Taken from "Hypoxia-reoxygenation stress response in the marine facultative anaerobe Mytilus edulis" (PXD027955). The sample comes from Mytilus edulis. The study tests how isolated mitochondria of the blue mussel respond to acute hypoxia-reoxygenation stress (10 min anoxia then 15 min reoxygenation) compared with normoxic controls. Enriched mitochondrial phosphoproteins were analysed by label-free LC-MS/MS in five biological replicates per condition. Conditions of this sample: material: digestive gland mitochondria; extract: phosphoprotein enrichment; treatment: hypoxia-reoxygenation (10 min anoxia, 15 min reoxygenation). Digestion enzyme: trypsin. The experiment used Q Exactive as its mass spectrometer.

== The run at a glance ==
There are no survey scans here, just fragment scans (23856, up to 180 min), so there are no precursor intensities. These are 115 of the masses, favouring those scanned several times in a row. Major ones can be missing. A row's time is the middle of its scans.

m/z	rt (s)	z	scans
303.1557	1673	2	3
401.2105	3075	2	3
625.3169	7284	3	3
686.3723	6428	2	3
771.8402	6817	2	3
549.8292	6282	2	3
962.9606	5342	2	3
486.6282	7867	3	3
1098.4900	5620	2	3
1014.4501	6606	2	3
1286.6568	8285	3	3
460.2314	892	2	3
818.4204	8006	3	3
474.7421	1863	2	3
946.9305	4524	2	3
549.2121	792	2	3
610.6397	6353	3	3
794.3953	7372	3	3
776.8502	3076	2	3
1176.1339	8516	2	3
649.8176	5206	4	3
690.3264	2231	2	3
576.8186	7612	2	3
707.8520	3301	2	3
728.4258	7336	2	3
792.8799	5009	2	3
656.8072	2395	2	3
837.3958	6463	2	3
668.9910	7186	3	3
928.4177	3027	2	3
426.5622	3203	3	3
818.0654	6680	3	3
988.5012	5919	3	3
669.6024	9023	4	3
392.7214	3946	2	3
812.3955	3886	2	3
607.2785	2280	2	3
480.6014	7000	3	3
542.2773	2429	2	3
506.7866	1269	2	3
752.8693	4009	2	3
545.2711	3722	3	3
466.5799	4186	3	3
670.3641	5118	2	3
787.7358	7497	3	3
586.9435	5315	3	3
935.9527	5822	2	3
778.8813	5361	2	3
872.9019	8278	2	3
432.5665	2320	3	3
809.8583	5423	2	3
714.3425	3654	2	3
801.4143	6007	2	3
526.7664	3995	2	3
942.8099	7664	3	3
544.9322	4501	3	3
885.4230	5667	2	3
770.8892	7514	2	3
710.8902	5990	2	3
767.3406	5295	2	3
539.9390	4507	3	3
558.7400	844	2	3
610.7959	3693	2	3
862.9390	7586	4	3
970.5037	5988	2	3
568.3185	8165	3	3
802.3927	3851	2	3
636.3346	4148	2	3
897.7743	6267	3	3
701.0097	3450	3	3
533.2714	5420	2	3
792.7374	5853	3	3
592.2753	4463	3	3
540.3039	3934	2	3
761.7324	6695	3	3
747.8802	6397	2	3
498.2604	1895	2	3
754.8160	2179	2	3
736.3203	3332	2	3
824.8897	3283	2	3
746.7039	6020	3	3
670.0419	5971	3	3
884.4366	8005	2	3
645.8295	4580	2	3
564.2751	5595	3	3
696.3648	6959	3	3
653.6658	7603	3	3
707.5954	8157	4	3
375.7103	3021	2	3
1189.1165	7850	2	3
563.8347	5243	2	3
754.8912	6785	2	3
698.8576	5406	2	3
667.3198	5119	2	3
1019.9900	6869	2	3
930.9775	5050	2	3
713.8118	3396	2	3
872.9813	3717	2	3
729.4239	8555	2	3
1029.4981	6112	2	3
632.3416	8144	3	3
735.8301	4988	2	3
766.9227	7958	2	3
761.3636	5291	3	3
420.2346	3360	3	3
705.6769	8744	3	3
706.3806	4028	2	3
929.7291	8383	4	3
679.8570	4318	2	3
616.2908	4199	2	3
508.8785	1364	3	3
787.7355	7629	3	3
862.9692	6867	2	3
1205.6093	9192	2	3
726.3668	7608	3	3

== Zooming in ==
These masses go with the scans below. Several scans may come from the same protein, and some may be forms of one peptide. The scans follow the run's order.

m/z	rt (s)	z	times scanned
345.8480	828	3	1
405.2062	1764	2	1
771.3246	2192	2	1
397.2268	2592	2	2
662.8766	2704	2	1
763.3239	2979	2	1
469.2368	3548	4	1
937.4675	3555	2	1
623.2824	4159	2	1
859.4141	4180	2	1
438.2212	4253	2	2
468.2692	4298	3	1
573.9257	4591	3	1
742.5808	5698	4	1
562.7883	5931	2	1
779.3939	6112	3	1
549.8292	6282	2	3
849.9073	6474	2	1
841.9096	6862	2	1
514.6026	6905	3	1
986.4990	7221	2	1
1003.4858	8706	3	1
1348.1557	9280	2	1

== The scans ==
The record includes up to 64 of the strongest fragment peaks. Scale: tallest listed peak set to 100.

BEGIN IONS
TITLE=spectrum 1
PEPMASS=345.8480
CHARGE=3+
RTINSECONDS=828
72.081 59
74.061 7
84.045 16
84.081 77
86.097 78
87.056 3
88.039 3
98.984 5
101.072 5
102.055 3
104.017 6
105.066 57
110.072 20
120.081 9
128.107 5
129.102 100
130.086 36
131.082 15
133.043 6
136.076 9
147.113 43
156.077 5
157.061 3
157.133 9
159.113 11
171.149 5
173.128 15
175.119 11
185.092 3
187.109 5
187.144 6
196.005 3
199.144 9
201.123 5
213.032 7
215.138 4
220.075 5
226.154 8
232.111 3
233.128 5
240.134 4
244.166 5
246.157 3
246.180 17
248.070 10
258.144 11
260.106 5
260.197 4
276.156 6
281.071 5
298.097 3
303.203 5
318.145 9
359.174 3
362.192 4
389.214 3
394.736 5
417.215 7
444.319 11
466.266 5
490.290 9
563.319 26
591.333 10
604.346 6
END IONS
Proposed peptide: SC[Carbamidomethyl]PKPYGVK
Confidence: almost certain, 99%
Source protein: XRCC6 (MEDL_49001, A0A8S3TRY4)
Ions assigned: 72.08 Imm-V | 74.06 y1(2+) | 84.08 Imm-K-17 | 129.10 y1-18 | 130.09 y1-17 | 133.04 Imm-C(cam) | 136.08 Imm-Y | 147.11 y1 | 220.08 a2 | 246.18 y2 | 248.07 b2 | 303.20 y3 | 318.15 int(PYG) | 394.74 y7(2+) | 417.22 int(PYGV) | 466.27 y4 | 563.32 y5

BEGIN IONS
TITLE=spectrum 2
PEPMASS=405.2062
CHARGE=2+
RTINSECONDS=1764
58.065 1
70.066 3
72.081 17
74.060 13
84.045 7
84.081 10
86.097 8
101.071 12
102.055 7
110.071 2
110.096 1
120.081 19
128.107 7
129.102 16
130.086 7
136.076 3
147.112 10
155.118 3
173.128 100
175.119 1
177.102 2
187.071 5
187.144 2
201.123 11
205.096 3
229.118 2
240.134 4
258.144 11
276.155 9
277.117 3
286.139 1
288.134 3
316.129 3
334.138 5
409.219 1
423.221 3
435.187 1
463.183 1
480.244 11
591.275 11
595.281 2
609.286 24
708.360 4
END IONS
Proposed peptide: TVEGFEK
Confidence: almost certain, 99%
Source protein: Protein disulfide-isomerase (MEDL_18638, A0A8S3RB33)
Ions assigned: 72.08 Imm-V | 74.06 a1 | 84.05 Imm-E-18 | 84.08 Imm-K-17 | 102.06 Imm-E | 120.08 Imm-F | 129.10 y1-18 | 130.09 y1-17 | 147.11 y1 | 173.13 a2 | 177.10 int(GF-28) | 187.07 int(EG) | 201.12 b2 | 205.10 int(GF) | 229.12 int(VE) | 258.14 y2-18 | 276.16 y2 | 277.12 int(FE) | 286.14 int(VEG) | 316.13 int(EGF-18) | 334.14 int(EGF) | 423.22 y3 | 463.18 int(EGFE) | 480.24 y4 | 591.28 y5-18 | 609.29 y5 | 708.36 y6

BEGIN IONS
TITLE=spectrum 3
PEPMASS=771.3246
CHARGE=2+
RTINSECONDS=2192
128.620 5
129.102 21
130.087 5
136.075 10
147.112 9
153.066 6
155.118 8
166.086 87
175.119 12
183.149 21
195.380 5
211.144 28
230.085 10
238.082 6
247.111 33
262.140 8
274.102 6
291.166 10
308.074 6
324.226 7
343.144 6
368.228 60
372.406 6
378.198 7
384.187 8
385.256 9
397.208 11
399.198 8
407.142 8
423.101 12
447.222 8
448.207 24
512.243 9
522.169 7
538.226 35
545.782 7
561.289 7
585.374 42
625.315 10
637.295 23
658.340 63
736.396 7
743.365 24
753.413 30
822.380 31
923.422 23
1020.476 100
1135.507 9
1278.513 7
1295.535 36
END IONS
Proposed peptide: VM[Oxidation]C[Carbamidomethyl]DPTGQVC[Carbamidomethyl]SSGK
Confidence: almost certain, 99%
Source protein: ATP-dependent 6-phosphofructokinase (MEDL_38709, A0A8S3T2K9)
Ions assigned: 129.10 y1-18 | 130.09 y1-17 | 147.11 y1 | 247.11 b2 | 291.17 y3 | 343.14 b3-64 | 378.20 y4 | 384.19 int(PTGQ) | 407.14 b3 | 423.10 int(M[Oxidation]C[Carbamidomethyl]D) | 522.17 b4 | 538.23 y5 | 637.30 y6 | 822.38 y8 | 923.42 y9 | 1020.48 y10 | 1135.51 y11 | 1278.51 y12-17 | 1295.54 y12

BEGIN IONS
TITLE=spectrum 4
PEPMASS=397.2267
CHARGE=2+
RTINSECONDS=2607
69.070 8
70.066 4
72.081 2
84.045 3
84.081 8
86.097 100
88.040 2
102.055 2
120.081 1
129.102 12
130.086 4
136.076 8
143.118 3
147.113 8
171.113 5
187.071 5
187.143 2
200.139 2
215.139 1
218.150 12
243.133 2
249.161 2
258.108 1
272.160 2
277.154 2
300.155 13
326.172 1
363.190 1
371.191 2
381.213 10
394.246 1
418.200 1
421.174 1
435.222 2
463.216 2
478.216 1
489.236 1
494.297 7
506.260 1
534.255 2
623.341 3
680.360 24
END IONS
Proposed peptide: IGELYAK
Confidence: almost certain, 99%
Source protein: Amine oxidase (MEDL_63363, A0A8S3VA73)
Ions assigned: 84.05 Imm-E-18 | 84.08 Imm-K-17 | 86.10 Imm-L/I | 102.06 Imm-E | 129.10 y1-18 | 130.09 y1-17 | 136.08 Imm-Y | 143.12 a2 | 147.11 y1 | 171.11 b2 | 187.07 int(GE) | 200.14 y2-18 | 215.14 int(EL-28) | 218.15 y2 | 243.13 int(EL) | 249.16 int(LY-28) | 272.16 a3 | 277.15 int(LY) | 300.16 b3 | 381.21 y3 | 463.22 int(GELY) | 494.30 y4 | 623.34 y5 | 680.36 y6

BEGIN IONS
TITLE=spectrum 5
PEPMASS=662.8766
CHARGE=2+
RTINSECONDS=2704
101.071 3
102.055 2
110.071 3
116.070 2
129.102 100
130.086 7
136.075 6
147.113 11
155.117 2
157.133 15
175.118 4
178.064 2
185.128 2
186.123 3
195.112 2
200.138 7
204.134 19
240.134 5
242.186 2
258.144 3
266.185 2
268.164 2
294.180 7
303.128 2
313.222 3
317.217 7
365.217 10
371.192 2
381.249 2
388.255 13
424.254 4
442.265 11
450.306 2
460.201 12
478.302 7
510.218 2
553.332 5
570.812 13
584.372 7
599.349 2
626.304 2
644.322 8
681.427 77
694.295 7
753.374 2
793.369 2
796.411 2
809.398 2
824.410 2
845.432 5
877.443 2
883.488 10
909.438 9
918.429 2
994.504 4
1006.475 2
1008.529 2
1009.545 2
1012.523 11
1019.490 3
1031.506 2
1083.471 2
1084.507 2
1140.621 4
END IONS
Proposed peptide: ALKESDPPVALGK
Confidence: almost certain, 99%
Source protein: Protein disulfide-isomerase (MEDL_18638, A0A8S3RB33)
Ions assigned: 102.06 Imm-E | 129.10 y1-18 | 130.09 y1-17 | 147.11 y1 | 157.13 a2 | 185.13 b2 | 186.12 y2-18 | 195.11 int(PP) | 204.13 y2 | 240.13 int(KE-18) | 242.19 int(LK) | 258.14 int(KE) | 268.16 int(PVA) | 294.18 int(PPV) | 313.22 b3 | 317.22 y3 | 365.22 int(PPVA) | 371.19 b7(2+) | 381.25 int(PVAL) | 388.26 y4 | 424.25 b4-18 | 442.27 b4 | 460.20 int(KESD) | 478.30 int(PPVAL) | 570.81 y11(2+) | 584.37 y6 | 626.30 b6-18 | 644.32 b6 | 681.43 y7 | 883.49 y9 | 994.50 y10-18 | 1008.53 b10 | 1012.52 y10 | 1140.62 y11

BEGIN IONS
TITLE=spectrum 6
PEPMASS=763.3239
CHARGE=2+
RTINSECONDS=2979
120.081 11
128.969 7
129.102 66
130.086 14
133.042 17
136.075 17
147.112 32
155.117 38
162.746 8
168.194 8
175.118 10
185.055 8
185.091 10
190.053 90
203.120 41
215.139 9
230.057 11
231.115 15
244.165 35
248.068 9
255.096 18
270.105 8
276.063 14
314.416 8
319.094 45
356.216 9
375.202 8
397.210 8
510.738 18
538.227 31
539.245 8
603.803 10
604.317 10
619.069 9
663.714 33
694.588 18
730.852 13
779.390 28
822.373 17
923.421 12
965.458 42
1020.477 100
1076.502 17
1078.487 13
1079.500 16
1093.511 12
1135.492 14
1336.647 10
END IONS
Compared with scan 3, this peptide measures about 16.00 Da lighter. The peaks in common include that scan's y1, y5, y8, y9, y10 and y11. Shifted by that mass: scan 3's b2 to 231.12.
Proposed peptide: VMC[Carbamidomethyl]DPTGQVC[Carbamidomethyl]SSGK
Confidence: almost certain, 99%
Source protein: ATP-dependent 6-phosphofructokinase (MEDL_38709, A0A8S3T2K9)
Ions assigned: 129.10 y1-18 | 130.09 y1-17 | 133.04 Imm-C(cam) | 147.11 y1 | 203.12 a2 | 231.12 b2 | 510.74 y10(2+) | 538.23 y5 | 822.37 y8 | 923.42 y9 | 1020.48 y10 | 1135.49 y11

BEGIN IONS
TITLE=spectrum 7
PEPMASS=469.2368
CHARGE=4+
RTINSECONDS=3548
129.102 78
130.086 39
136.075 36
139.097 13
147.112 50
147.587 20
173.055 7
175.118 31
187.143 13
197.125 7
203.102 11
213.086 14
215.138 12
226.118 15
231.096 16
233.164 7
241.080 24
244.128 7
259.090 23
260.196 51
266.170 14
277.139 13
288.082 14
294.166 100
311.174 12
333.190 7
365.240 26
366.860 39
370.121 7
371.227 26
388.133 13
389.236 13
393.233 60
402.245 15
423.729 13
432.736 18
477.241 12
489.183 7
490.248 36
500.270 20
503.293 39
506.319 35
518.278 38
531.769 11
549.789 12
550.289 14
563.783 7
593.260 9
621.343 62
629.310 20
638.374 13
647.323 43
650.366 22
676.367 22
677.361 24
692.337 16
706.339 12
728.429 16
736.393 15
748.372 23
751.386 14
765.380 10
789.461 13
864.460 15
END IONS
Proposed peptide: RHVLDKDDFTEEELK
Confidence: almost certain, 99%
Source protein: Protein disulfide-isomerase (MEDL_18638, A0A8S3RB33)
Ions assigned: 129.10 y1-18 | 130.09 y1-17 | 147.11 y1 | 147.59 b2(2+) | 203.10 int(TE-28) | 213.09 int(TE-18) | 231.10 int(TE) | 241.08 int(EE-18) | 244.13 int(DK) | 259.09 int(EE) | 260.20 y2 | 266.17 a2 | 277.14 b2-17 | 294.17 b2 | 311.17 b5(2+) | 365.24 a3 | 370.12 int(EEE-18) | 371.23 y3-18 | 388.13 int(EEE) | 389.24 y3 | 393.23 b3 | 423.73 b7-18(2+) | 432.74 b7(2+) | 489.18 int(TEEE) | 490.25 b8(2+) | 500.27 y4-18 | 506.32 b4 | 518.28 y4 | 563.78 b9(2+) | 621.34 b5 | 629.31 y5-18 | 647.32 y5 | 748.37 y6 | 864.46 b7

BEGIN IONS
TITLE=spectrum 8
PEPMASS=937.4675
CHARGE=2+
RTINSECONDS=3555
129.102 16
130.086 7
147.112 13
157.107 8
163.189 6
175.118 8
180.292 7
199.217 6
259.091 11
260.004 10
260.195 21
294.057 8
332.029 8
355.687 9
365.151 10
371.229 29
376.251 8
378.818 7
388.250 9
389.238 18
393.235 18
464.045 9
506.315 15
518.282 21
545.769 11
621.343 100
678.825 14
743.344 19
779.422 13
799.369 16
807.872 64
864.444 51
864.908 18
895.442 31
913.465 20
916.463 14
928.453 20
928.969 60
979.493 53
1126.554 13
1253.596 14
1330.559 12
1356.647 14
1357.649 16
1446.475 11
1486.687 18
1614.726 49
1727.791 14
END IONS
The same neutral mass as scan 7, at another charge and at about the same time. The peaks in common include scan 7's b3, b4, b5, y1, y2, y3 and y4.
Proposed peptide: RHVLDKDDFTEEELK
Confidence: almost certain, 99%
Source protein: Protein disulfide-isomerase (MEDL_18638, A0A8S3RB33)
Ions assigned: 129.10 y1-18 | 130.09 y1-17 | 147.11 y1 | 259.09 int(EE) | 260.20 y2 | 371.23 y3-18 | 389.24 y3 | 393.24 b3 | 506.32 b4 | 518.28 y4 | 621.34 b5 | 678.83 b11(2+) | 743.34 b12(2+) | 799.37 b13-17(2+) | 807.87 b13(2+) | 895.44 y7 | 928.45 p-18(2+) | 928.97 p-17(2+) | 979.49 b8 | 1126.55 b9 | 1253.60 y10 | 1356.65 b11 | 1357.65 b11+i | 1614.73 b13 | 1727.79 b14

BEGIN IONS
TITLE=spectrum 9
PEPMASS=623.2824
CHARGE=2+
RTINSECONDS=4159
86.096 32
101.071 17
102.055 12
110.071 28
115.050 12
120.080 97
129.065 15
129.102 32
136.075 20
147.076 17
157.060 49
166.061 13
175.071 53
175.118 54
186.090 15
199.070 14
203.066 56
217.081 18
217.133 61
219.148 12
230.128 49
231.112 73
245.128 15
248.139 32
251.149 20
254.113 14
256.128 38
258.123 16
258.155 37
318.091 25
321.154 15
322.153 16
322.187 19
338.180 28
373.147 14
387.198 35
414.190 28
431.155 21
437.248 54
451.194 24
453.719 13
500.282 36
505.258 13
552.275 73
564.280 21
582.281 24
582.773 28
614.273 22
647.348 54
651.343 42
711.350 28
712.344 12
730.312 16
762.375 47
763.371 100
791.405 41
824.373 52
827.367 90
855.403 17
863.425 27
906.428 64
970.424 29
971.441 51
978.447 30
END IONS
Proposed peptide: SSPFPSSFM[Oxidation]SR
Confidence: almost certain, 99%
Source protein: Amine oxidase (MEDL_63363, A0A8S3VA73)
Ions assigned: 120.08 Imm-F | 147.08 a2 | 157.06 b2-18 | 175.07 b2 | 175.12 y1 | 245.13 y2-17 | 254.11 b3-18 | 322.15 y5(2+) | 414.19 y7(2+) | 614.27 p-18(2+) | 730.31 y6 | 763.37 y7-64 | 827.37 y7

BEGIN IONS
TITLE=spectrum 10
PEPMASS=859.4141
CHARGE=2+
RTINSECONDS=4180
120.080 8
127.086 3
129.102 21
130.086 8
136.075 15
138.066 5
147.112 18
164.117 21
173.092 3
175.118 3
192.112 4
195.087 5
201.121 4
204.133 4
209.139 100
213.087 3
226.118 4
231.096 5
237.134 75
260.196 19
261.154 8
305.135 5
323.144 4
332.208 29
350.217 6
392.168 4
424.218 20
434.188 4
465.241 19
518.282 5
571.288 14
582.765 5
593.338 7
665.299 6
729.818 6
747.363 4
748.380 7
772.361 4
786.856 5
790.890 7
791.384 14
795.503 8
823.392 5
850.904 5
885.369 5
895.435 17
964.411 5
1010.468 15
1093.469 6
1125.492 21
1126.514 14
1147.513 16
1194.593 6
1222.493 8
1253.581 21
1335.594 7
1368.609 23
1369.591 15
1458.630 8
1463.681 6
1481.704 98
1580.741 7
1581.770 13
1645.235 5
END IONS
Against scan 7, the neutral mass is about 156.10 Da lighter. The peaks in common include scan 7's y1, y2 and y4. Moved by the same mass: scan 7's b3 to 237.13 (b2 here), b4 to 350.22 (b3 here), b5 to 465.24 (b4 here).
Proposed peptide: HVLDKDDFTEEELK
Confidence: almost certain, 99%
Source protein: Protein disulfide-isomerase (MEDL_18638, A0A8S3RB33)
Ions assigned: 120.08 Imm-F | 129.10 y1-18 | 130.09 y1-17 | 147.11 y1 | 209.14 a2 | 213.09 int(TE-18) | 231.10 int(TE) | 237.13 b2 | 260.20 y2 | 332.21 b3-18 | 350.22 b3 | 465.24 b4 | 518.28 y4 | 593.34 b5 | 665.30 b11(2+) | 729.82 b12(2+) | 790.89 y13(2+) | 823.39 b7 | 850.90 p-17(2+) | 895.44 y7 | 1010.47 y8 | 1125.49 y9 | 1253.58 y10 | 1368.61 y11 | 1458.63 b12 | 1463.68 y12-18 | 1481.70 y12

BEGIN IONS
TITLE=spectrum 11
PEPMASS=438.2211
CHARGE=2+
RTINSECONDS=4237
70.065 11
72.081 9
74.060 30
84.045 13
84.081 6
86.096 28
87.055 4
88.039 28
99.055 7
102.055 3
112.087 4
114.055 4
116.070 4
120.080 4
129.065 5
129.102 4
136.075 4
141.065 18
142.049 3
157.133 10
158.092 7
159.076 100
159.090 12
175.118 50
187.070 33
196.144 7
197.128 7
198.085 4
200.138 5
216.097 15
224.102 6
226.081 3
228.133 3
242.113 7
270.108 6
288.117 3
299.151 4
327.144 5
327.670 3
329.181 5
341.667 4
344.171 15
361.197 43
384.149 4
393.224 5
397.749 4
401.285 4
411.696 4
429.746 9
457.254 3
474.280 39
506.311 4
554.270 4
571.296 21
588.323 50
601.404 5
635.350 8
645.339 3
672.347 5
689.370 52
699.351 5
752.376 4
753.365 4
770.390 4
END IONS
Proposed peptide: DATNLWR
Confidence: almost certain, 99%
Source protein: Protein disulfide-isomerase (MEDL_18638, A0A8S3RB33)
Ions assigned: 74.06 Imm-T | 86.10 Imm-L/I | 87.06 Imm-N | 88.04 a1 | 112.09 Imm-R-17 | 158.09 y1-17 | 159.08 a2 | 159.09 Imm-W | 175.12 y1 | 187.07 b2 | 198.09 int(TN-18) | 200.14 int(NL-28) | 216.10 int(TN) | 228.13 int(NL) | 270.11 b3-18 | 288.12 b3 | 329.18 int(TNL) | 344.17 y2-17 | 361.20 y2 | 384.15 b4-18 | 457.25 y3-17 | 474.28 y3 | 571.30 y4-17 | 588.32 y4 | 672.35 y5-17 | 689.37 y5

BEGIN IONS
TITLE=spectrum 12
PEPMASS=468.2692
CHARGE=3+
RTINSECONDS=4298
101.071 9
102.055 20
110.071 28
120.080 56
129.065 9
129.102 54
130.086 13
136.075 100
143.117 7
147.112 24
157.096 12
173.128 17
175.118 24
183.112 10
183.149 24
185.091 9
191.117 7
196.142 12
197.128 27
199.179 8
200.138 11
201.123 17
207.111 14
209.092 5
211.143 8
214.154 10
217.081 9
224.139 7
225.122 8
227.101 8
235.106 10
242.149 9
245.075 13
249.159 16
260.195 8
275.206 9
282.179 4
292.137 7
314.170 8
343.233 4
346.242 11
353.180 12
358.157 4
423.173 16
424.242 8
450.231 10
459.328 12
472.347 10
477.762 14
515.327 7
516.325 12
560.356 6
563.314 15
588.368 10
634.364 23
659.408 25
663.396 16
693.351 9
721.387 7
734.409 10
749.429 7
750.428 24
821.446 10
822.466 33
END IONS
Proposed peptide: QIEPIYAELAKK
Confidence: almost certain, 99%
Source protein: Protein disulfide-isomerase (MEDL_18638, A0A8S3RB33)
Ions assigned: 101.07 a1 | 102.06 Imm-E | 129.10 y1-18 | 130.09 y1-17 | 136.08 Imm-Y | 147.11 y1 | 214.15 a2 | 224.14 b2-18 | 225.12 b2-17 | 242.15 b2 | 275.21 y2 | 314.17 int(AEL) | 346.24 y3 | 353.18 b3-18 | 450.23 b4-18 | 459.33 y4 | 563.31 b5-18 | 588.37 y5 | 659.41 y6 | 822.47 y7

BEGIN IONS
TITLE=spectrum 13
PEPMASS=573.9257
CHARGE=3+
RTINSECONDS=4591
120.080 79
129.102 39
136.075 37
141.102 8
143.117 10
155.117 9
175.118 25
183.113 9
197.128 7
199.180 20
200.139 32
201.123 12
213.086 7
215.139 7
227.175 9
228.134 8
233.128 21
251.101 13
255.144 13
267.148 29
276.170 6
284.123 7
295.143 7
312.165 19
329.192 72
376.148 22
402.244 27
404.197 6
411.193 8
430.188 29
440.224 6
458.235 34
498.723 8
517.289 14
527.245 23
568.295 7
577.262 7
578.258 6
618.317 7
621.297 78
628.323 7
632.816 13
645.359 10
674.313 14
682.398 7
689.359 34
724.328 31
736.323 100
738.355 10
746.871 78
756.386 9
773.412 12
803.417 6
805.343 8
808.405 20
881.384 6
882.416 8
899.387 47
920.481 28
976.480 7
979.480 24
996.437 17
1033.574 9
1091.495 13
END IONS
Proposed peptide: FFKN[Deamidated]GEPYDYEGPR
Confidence: highly likely, 90%
Source protein: Protein disulfide-isomerase (MEDL_18638, A0A8S3RB33)
Ions assigned: 120.08 Imm-F | 136.08 Imm-Y | 175.12 y1 | 255.14 y2-17 | 267.15 a2 | 276.17 int(FK) | 284.12 int(GEP) | 295.14 b2 | 312.17 y3-17 | 329.19 y3 | 376.15 int(PYD) | 411.19 b7(2+) | 430.19 int(KN[Deamidated]GE) | 440.22 y4-18 | 458.24 y4 | 498.72 y8(2+) | 578.26 b5-17 | 621.30 y5 | 724.33 b6 | 736.32 y6 | 881.38 y7-18 | 899.39 y7 | 996.44 y8

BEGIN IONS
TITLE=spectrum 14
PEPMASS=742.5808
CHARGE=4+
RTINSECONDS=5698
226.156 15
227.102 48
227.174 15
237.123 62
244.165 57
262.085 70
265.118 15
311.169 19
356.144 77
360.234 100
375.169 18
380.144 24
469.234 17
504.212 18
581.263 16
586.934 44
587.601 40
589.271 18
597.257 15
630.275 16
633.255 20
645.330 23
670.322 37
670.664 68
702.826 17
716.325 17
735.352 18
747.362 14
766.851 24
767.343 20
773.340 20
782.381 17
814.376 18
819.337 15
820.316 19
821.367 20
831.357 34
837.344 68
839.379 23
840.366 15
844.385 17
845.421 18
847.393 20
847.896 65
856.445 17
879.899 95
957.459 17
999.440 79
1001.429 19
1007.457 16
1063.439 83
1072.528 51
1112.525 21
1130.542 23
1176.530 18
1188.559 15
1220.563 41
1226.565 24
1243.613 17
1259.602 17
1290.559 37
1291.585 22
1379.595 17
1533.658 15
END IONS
Proposed peptide: NM[Oxidation]LEEFGLGDSPEEINIGC[Carbamidomethyl]HSM[Oxidation]DGKR
Confidence: almost certain, 99%
Source protein: Protein disulfide-isomerase (MEDL_18638, A0A8S3RB33)
Ions assigned: 262.09 b2 | 311.17 b3-64 | 356.14 int(PEE) | 360.23 y3 | 375.17 b3 | 504.21 b4 | 586.93 y15(3+) | 633.26 b5 | 645.33 y6-64 | 716.33 b6-64 | 766.85 y13(2+) | 819.34 b7-18 | 820.32 b7-17 | 837.34 b7 | 847.90 y15-64(2+) | 879.90 y15(2+) | 999.44 y9-64 | 1007.46 b9 | 1063.44 y9 | 1112.53 y10-64 | 1176.53 y10 | 1226.57 y11-64 | 1290.56 y11

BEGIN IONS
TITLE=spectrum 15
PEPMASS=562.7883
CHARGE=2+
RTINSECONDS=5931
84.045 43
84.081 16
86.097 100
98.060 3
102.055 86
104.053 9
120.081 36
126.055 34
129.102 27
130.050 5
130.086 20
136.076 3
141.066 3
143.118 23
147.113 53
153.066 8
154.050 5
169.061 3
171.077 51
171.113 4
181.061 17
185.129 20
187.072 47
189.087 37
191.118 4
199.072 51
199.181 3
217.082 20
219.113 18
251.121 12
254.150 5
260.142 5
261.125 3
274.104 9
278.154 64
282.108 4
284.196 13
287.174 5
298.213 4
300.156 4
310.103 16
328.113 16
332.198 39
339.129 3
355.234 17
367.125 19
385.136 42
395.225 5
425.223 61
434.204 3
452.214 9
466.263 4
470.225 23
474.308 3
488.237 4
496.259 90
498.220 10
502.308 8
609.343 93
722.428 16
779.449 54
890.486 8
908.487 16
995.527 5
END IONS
Proposed peptide: ESEGIIAFMK
Confidence: almost certain, 99%
Source protein: Protein disulfide-isomerase (MEDL_18638, A0A8S3RB33)
Ions assigned: 84.05 Imm-E-18 | 84.08 Imm-K-17 | 86.10 Imm-L/I | 102.06 a1 | 104.05 Imm-M | 120.08 Imm-F | 129.10 y1-18 | 130.09 y1-17 | 143.12 int(GI-28) | 147.11 y1 | 169.06 int(EG-18) | 171.11 int(GI) | 185.13 int(IA) | 187.07 int(EG) | 189.09 a2 | 191.12 int(AF-28) | 199.07 b2-18 | 217.08 b2 | 219.11 int(AF) | 260.14 y2-18 | 261.13 y2-17 | 274.10 int(SEG) | 278.15 y2 | 284.20 int(GII) | 298.21 int(IIA) | 300.16 int(EGI) | 328.11 b3-18 | 332.20 int(IAF) | 355.23 int(GIIA) | 385.14 b4-18 | 425.22 y3 | 496.26 y4 | 498.22 b5-18 | 609.34 y5 | 722.43 y6 | 779.45 y7 | 890.49 y8-18 | 908.49 y8 | 995.53 y9

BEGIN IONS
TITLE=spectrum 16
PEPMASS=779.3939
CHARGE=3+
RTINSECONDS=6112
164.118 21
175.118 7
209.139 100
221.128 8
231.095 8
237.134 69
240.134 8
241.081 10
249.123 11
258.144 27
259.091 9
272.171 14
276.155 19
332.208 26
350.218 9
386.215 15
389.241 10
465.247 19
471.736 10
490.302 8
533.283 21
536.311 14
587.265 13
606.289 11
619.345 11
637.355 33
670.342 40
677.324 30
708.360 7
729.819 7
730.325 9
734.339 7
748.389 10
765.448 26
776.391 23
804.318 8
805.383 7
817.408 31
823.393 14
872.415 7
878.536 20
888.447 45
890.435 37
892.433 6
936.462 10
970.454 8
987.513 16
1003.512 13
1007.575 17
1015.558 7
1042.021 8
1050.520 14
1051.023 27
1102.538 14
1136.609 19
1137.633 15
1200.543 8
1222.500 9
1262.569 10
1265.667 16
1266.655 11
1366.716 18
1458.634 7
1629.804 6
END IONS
Compared with scan 10, the neutral mass is about 618.35 Da heavier. Shared peaks include that scan's b2, b3, b4, b7, b12 and b12(2+). Moved by the same mass: that scan's y1 to 765.45 (y6 here), y2 to 878.54 (y7 here), y4 to 1136.61 (y9 here).
Proposed peptide: HVLDKDDFTEEELKTFIEK
Confidence: almost certain, 99%
Source protein: Protein disulfide-isomerase (MEDL_18638, A0A8S3RB33)
Ions assigned: 209.14 a2 | 221.13 int(FT-28) | 231.10 int(TE) | 237.13 b2 | 241.08 int(EE-18) | 249.12 int(FT) | 258.14 y2-18 | 259.09 int(EE) | 276.16 y2 | 332.21 b3-18 | 350.22 b3 | 389.24 y3 | 465.25 b4 | 490.30 int(LKTF) | 536.31 y4 | 619.35 y5-18 | 637.36 y5 | 708.36 b6 | 729.82 b12(2+) | 730.33 b12(2+)+i | 748.39 y12-18(2+) | 765.45 y6 | 805.38 b7-18 | 823.39 b7 | 872.42 y14(2+) | 878.54 y7 | 892.43 b15-17(2+) | 936.46 y15(2+) | 970.45 b8 | 1007.58 y8 | 1042.02 y17-17(2+) | 1050.52 y17(2+) | 1051.02 y17(2+)+i | 1136.61 y9 | 1200.54 b10 | 1265.67 y10 | 1366.72 y11 | 1458.63 b12

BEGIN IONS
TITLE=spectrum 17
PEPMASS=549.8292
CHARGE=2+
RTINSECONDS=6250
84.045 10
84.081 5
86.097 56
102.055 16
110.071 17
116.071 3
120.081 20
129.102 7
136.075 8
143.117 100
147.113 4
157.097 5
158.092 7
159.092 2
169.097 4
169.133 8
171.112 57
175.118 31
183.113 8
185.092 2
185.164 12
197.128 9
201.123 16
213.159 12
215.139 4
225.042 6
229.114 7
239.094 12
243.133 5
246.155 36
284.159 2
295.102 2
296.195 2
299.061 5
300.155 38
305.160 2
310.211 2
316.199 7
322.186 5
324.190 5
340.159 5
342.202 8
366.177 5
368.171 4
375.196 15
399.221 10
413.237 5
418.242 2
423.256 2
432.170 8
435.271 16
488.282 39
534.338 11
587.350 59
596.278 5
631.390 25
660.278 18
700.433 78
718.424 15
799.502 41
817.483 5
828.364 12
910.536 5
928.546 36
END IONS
Proposed peptide: GIEVLVLEAR
Confidence: almost certain, 99%
Source protein: Amine oxidase (MEDL_63363, A0A8S3VA73)
Ions assigned: 84.05 Imm-E-18 | 86.10 Imm-L/I | 102.06 Imm-E | 143.12 a2 | 158.09 y1-17 | 171.11 b2 | 175.12 y1 | 185.16 int(VL-28) | 213.16 int(VL) | 215.14 int(IE-28) | 243.13 int(IE) | 246.16 y2 | 300.16 b3 | 324.19 int(IEV-18) | 342.20 int(IEV) | 375.20 y3 | 399.22 b4 | 413.24 int(VLEA) | 488.28 y4 | 587.35 y5 | 700.43 y6 | 799.50 y7 | 910.54 y8-18 | 928.55 y8

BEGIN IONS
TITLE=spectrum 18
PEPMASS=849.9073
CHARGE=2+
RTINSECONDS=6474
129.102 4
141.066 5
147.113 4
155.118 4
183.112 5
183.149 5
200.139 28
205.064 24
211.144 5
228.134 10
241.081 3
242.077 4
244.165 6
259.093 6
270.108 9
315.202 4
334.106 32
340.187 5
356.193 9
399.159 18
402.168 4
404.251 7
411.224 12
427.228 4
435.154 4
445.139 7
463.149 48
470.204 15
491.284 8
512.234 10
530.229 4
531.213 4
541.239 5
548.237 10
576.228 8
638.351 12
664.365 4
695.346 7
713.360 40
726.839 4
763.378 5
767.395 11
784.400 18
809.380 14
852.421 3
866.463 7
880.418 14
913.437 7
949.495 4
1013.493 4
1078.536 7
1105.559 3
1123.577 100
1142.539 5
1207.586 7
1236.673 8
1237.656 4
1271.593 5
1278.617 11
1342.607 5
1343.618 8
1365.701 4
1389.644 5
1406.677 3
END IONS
Proposed peptide: M[Oxidation]GEEIPLEAPWDAPK
Confidence: almost certain, 99%
Source protein: Amine oxidase (MEDL_63363, A0A8S3VA73)
Ions assigned: 129.10 y1-18 | 141.07 b2-64 | 147.11 y1 | 183.15 int(IP-28) | 205.06 b2 | 211.14 int(IP) | 241.08 int(EE-18) | 244.17 y2 | 259.09 int(EE) | 270.11 b3-64 | 315.20 y3 | 334.11 b3 | 340.19 int(EIP) | 411.22 int(PLEA) | 435.15 a4 | 445.14 b4-18 | 463.15 b4 | 470.20 int(APWD) | 512.23 b5-64 | 548.24 a5 | 576.23 b5 | 695.35 y6-18 | 713.36 y6 | 784.40 y7 | 913.44 y8 | 1105.56 y10-18 | 1123.58 y10 | 1365.70 y12
Likely also present: NIQAEEM[Oxidation]VEFSSGLK (2+, m/z 849.41): 228.13 b2 | 356.19 b3 | 404.25 y4 | 427.23 b4 | 491.28 y5 | 638.35 y6 | 767.40 y7 | 866.46 y8 | 1013.49 y9 | 1142.54 y10

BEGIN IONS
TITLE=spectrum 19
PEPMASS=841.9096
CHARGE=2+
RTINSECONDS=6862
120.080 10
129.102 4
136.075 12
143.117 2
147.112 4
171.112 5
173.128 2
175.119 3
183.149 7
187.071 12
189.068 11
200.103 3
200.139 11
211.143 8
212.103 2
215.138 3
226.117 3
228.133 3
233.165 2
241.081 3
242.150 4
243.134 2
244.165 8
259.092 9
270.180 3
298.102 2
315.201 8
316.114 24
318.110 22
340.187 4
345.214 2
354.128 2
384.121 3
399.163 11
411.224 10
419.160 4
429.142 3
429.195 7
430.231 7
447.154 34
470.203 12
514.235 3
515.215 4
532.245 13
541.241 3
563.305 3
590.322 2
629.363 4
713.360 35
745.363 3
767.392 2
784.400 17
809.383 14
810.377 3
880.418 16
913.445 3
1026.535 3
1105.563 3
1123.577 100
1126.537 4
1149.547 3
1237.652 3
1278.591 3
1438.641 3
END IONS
Relative to scan 18, this peptide measures about 16.00 Da lighter. Recurring here: scan 18's y1, y2, y3, y6, y7, y8 and y10. Moved by the same mass: scan 18's b2 to 189.07, b3 to 318.11, b4 to 447.15.
Proposed peptide: MGEEIPLEAPWDAPK
Confidence: almost certain, 99%
Source protein: Amine oxidase (MEDL_63363, A0A8S3VA73)
Ions assigned: 129.10 y1-18 | 147.11 y1 | 183.15 int(IP-28) | 187.07 int(GE) | 189.07 b2 | 211.14 int(IP) | 215.14 int(EI-28) | 241.08 int(EE-18) | 243.13 int(EI) | 244.17 y2 | 259.09 int(EE) | 298.10 int(GEE-18) | 315.20 y3 | 316.11 int(GEE) | 318.11 b3 | 340.19 int(EIP) | 399.16 int(PWD) | 411.22 int(PLEA) | 419.16 a4 | 429.14 b4-18 | 429.20 int(GEEI) | 430.23 y4 | 447.15 b4 | 470.20 int(APWD) | 713.36 y6 | 767.39 y14-18(2+) | 784.40 y7 | 913.45 y8 | 1026.54 y9 | 1105.56 y10-18 | 1123.58 y10

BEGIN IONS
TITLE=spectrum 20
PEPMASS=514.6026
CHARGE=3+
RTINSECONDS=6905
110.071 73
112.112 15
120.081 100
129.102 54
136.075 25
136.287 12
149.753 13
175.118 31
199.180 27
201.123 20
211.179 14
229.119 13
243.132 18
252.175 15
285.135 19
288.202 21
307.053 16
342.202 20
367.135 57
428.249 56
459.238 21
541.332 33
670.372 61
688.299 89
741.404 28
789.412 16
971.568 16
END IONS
Proposed peptide: KADLIEAINDHFGV
Confidence: highly likely, 90%
Source protein: XRCC6 (MEDL_49001, A0A8S3TRY4)
Ions assigned: 110.07 Imm-H | 120.08 Imm-F | 201.12 int(DL-28) | 229.12 int(DL) | 243.13 int(IE) | 285.14 int(HF) | 342.20 int(DLI) | 367.14 int(NDH) | 428.25 b4 | 459.24 y4 | 541.33 b5 | 670.37 b6 | 688.30 y6 | 741.40 b7

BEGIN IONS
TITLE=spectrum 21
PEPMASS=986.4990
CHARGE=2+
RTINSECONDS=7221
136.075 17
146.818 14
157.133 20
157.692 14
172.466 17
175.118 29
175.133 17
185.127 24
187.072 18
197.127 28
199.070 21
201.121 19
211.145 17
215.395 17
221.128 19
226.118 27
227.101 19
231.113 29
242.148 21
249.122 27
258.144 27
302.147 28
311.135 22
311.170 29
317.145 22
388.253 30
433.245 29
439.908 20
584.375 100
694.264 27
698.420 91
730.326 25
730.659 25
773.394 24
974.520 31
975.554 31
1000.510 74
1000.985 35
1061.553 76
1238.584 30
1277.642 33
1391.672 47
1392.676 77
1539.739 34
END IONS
Proposed peptide: LAFTFNSESFENPVLQK with an M+1 precursor
Confidence: almost certain, 98%
Source protein: XRCC6 (MEDL_49001, A0A8S3TRY4)
Ions assigned: 157.13 a2 | 185.13 b2 | 258.14 y2-17 | 311.17 int(NPV) | 388.25 y3 | 433.25 b4 | 584.38 y5 | 698.42 y6 | 974.52 y8 | 1061.55 y9 | 1277.64 y11 | 1391.67 y12 | 1392.68 y12+i

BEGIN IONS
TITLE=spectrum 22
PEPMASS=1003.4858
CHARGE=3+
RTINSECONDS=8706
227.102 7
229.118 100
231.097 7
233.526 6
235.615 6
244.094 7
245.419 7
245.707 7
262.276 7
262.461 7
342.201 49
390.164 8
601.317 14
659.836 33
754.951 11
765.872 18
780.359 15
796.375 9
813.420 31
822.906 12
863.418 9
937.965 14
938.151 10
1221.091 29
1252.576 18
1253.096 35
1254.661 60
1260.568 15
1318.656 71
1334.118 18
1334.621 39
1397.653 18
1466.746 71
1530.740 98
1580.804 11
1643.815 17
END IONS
Proposed peptide: DLLYSADDEITELPDPAEKLEELM[Oxidation]SR
Confidence: highly likely, 90%
Source protein: a variant or close relative of XRCC6 (MEDL_49001, A0A8S3TRY4)
Ions assigned: 229.12 b2 | 231.10 int(TE) | 342.20 b3 | 659.84 y11(2+) | 765.87 y13(2+) | 780.36 y6 | 813.42 y14-18(2+) | 1252.58 y22(2+) | 1254.66 y11-64 | 1318.66 y11 | 1334.12 y23(2+) | 1334.62 y23(2+)+i | 1466.75 y13-64 | 1530.74 y13 | 1643.82 y14

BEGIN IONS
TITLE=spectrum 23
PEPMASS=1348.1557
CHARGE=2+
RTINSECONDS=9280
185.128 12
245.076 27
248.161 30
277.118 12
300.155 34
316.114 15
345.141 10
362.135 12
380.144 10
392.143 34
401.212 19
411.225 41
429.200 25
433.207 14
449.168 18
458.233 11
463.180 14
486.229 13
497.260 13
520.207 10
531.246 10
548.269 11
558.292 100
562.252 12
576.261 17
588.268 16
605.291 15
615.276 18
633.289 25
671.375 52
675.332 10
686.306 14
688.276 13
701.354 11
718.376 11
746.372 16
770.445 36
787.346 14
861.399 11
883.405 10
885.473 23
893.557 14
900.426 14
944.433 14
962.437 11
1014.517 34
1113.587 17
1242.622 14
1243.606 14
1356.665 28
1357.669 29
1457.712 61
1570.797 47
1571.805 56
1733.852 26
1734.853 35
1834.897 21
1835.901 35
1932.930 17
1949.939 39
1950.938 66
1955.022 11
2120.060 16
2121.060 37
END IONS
Proposed peptide: LADEFGIDTYLTNEVEDVIFYTK
Confidence: almost certain, 99%
Source protein: Amine oxidase (MEDL_63363, A0A8S3VA73)
Ions assigned: 185.13 b2 | 245.08 int(DE) | 248.16 y2 | 277.12 int(EF) | 300.16 b3 | 316.11 int(ADE) | 345.14 int(TNE) | 362.14 int(DTY-18) | 380.14 int(DTY) | 392.14 int(DEF) | 411.23 y3 | 429.20 b4 | 433.21 int(FGID) | 449.17 int(DEFG) | 463.18 int(ADEF) | 548.27 a5 | 558.29 y4 | 576.26 b5 | 605.29 a6 | 615.28 b6-18 | 633.29 b6 | 671.38 y5 | 718.38 a7 | 746.37 b7 | 770.45 y6 | 861.40 b8 | 885.47 y7 | 944.43 b9-18 | 962.44 b9 | 1014.52 y8 | 1113.59 y9 | 1242.62 y10 | 1356.67 y11 | 1357.67 y11+i | 1457.71 y12 | 1570.80 y13 | 1571.81 y13+i | 1733.85 y14 | 1734.85 y14+i | 1834.90 y15 | 1835.90 y15+i | 1932.93 y16-17 | 1949.94 y16 | 1950.94 y16+i | 2120.06 y18 | 2121.06 y18+i

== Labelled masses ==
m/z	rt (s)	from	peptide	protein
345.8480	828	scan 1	SC[Carbamidomethyl]PKPYGVK	XRCC6 (A0A8S3TRY4)
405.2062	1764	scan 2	TVEGFEK	Protein disulfide-isomerase (A0A8S3RB33)
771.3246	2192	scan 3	VM[Oxidation]C[Carbamidomethyl]DPTGQVC[Carbamidomethyl]SSGK	ATP-dependent 6-phosphofructokinase (A0A8S3T2K9)
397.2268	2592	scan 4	IGELYAK	Amine oxidase (A0A8S3VA73)
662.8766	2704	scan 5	ALKESDPPVALGK	Protein disulfide-isomerase (A0A8S3RB33)
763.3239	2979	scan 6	VMC[Carbamidomethyl]DPTGQVC[Carbamidomethyl]SSGK	ATP-dependent 6-phosphofructokinase (A0A8S3T2K9)
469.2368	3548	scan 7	RHVLDKDDFTEEELK	Protein disulfide-isomerase (A0A8S3RB33)
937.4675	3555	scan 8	RHVLDKDDFTEEELK	Protein disulfide-isomerase (A0A8S3RB33)
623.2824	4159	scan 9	SSPFPSSFM[Oxidation]SR	Amine oxidase (A0A8S3VA73)
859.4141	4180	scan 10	HVLDKDDFTEEELK	Protein disulfide-isomerase (A0A8S3RB33)
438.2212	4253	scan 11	DATNLWR	Protein disulfide-isomerase (A0A8S3RB33)
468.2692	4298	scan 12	QIEPIYAELAKK	Protein disulfide-isomerase (A0A8S3RB33)
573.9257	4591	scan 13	FFKN[Deamidated]GEPYDYEGPR	Protein disulfide-isomerase (A0A8S3RB33)
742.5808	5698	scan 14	NM[Oxidation]LEEFGLGDSPEEINIGC[Carbamidomethyl]HSM[Oxidation]DGKR	Protein disulfide-isomerase (A0A8S3RB33)
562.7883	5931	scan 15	ESEGIIAFMK	Protein disulfide-isomerase (A0A8S3RB33)
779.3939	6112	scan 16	HVLDKDDFTEEELKTFIEK	Protein disulfide-isomerase (A0A8S3RB33)
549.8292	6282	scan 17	GIEVLVLEAR	Amine oxidase (A0A8S3VA73)
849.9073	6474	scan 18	M[Oxidation]GEEIPLEAPWDAPK	Amine oxidase (A0A8S3VA73)
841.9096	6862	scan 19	MGEEIPLEAPWDAPK	Amine oxidase (A0A8S3VA73)
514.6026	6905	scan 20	KADLIEAINDHFGV	XRCC6 (A0A8S3TRY4)
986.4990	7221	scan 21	LAFTFNSESFENPVLQK with an M+1 precursor	XRCC6 (A0A8S3TRY4)
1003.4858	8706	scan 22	DLLYSADDEITELPDPAEKLEELM[Oxidation]SR	a variant or close relative of XRCC6 (A0A8S3TRY4)
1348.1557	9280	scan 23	LADEFGIDTYLTNEVEDVIFYTK	Amine oxidase (A0A8S3VA73)

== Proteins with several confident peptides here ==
- Scans 1, 20, 21 and 22: 4 peptides of XRCC6 (MEDL_49001, A0A8S3TRY4) or of its close relatives.
- Scans 2, 5, 7, 8, 10, 11, 12, 13, 14, 15 and 16: 10 peptides of Protein disulfide-isomerase (MEDL_18638, A0A8S3RB33). These scans cover residues 83-95, 118-141, 345-364, 402-408, 433-458, 534-545 and 595-601 of its 617 residues.
- Scans 4, 9, 17, 18, 19 and 23: 5 peptides of Amine oxidase (MEDL_63363, A0A8S3VA73). These scans cover residues 552-561, 596-618, 650-664, 773-779 and 883-893 of its 926 residues.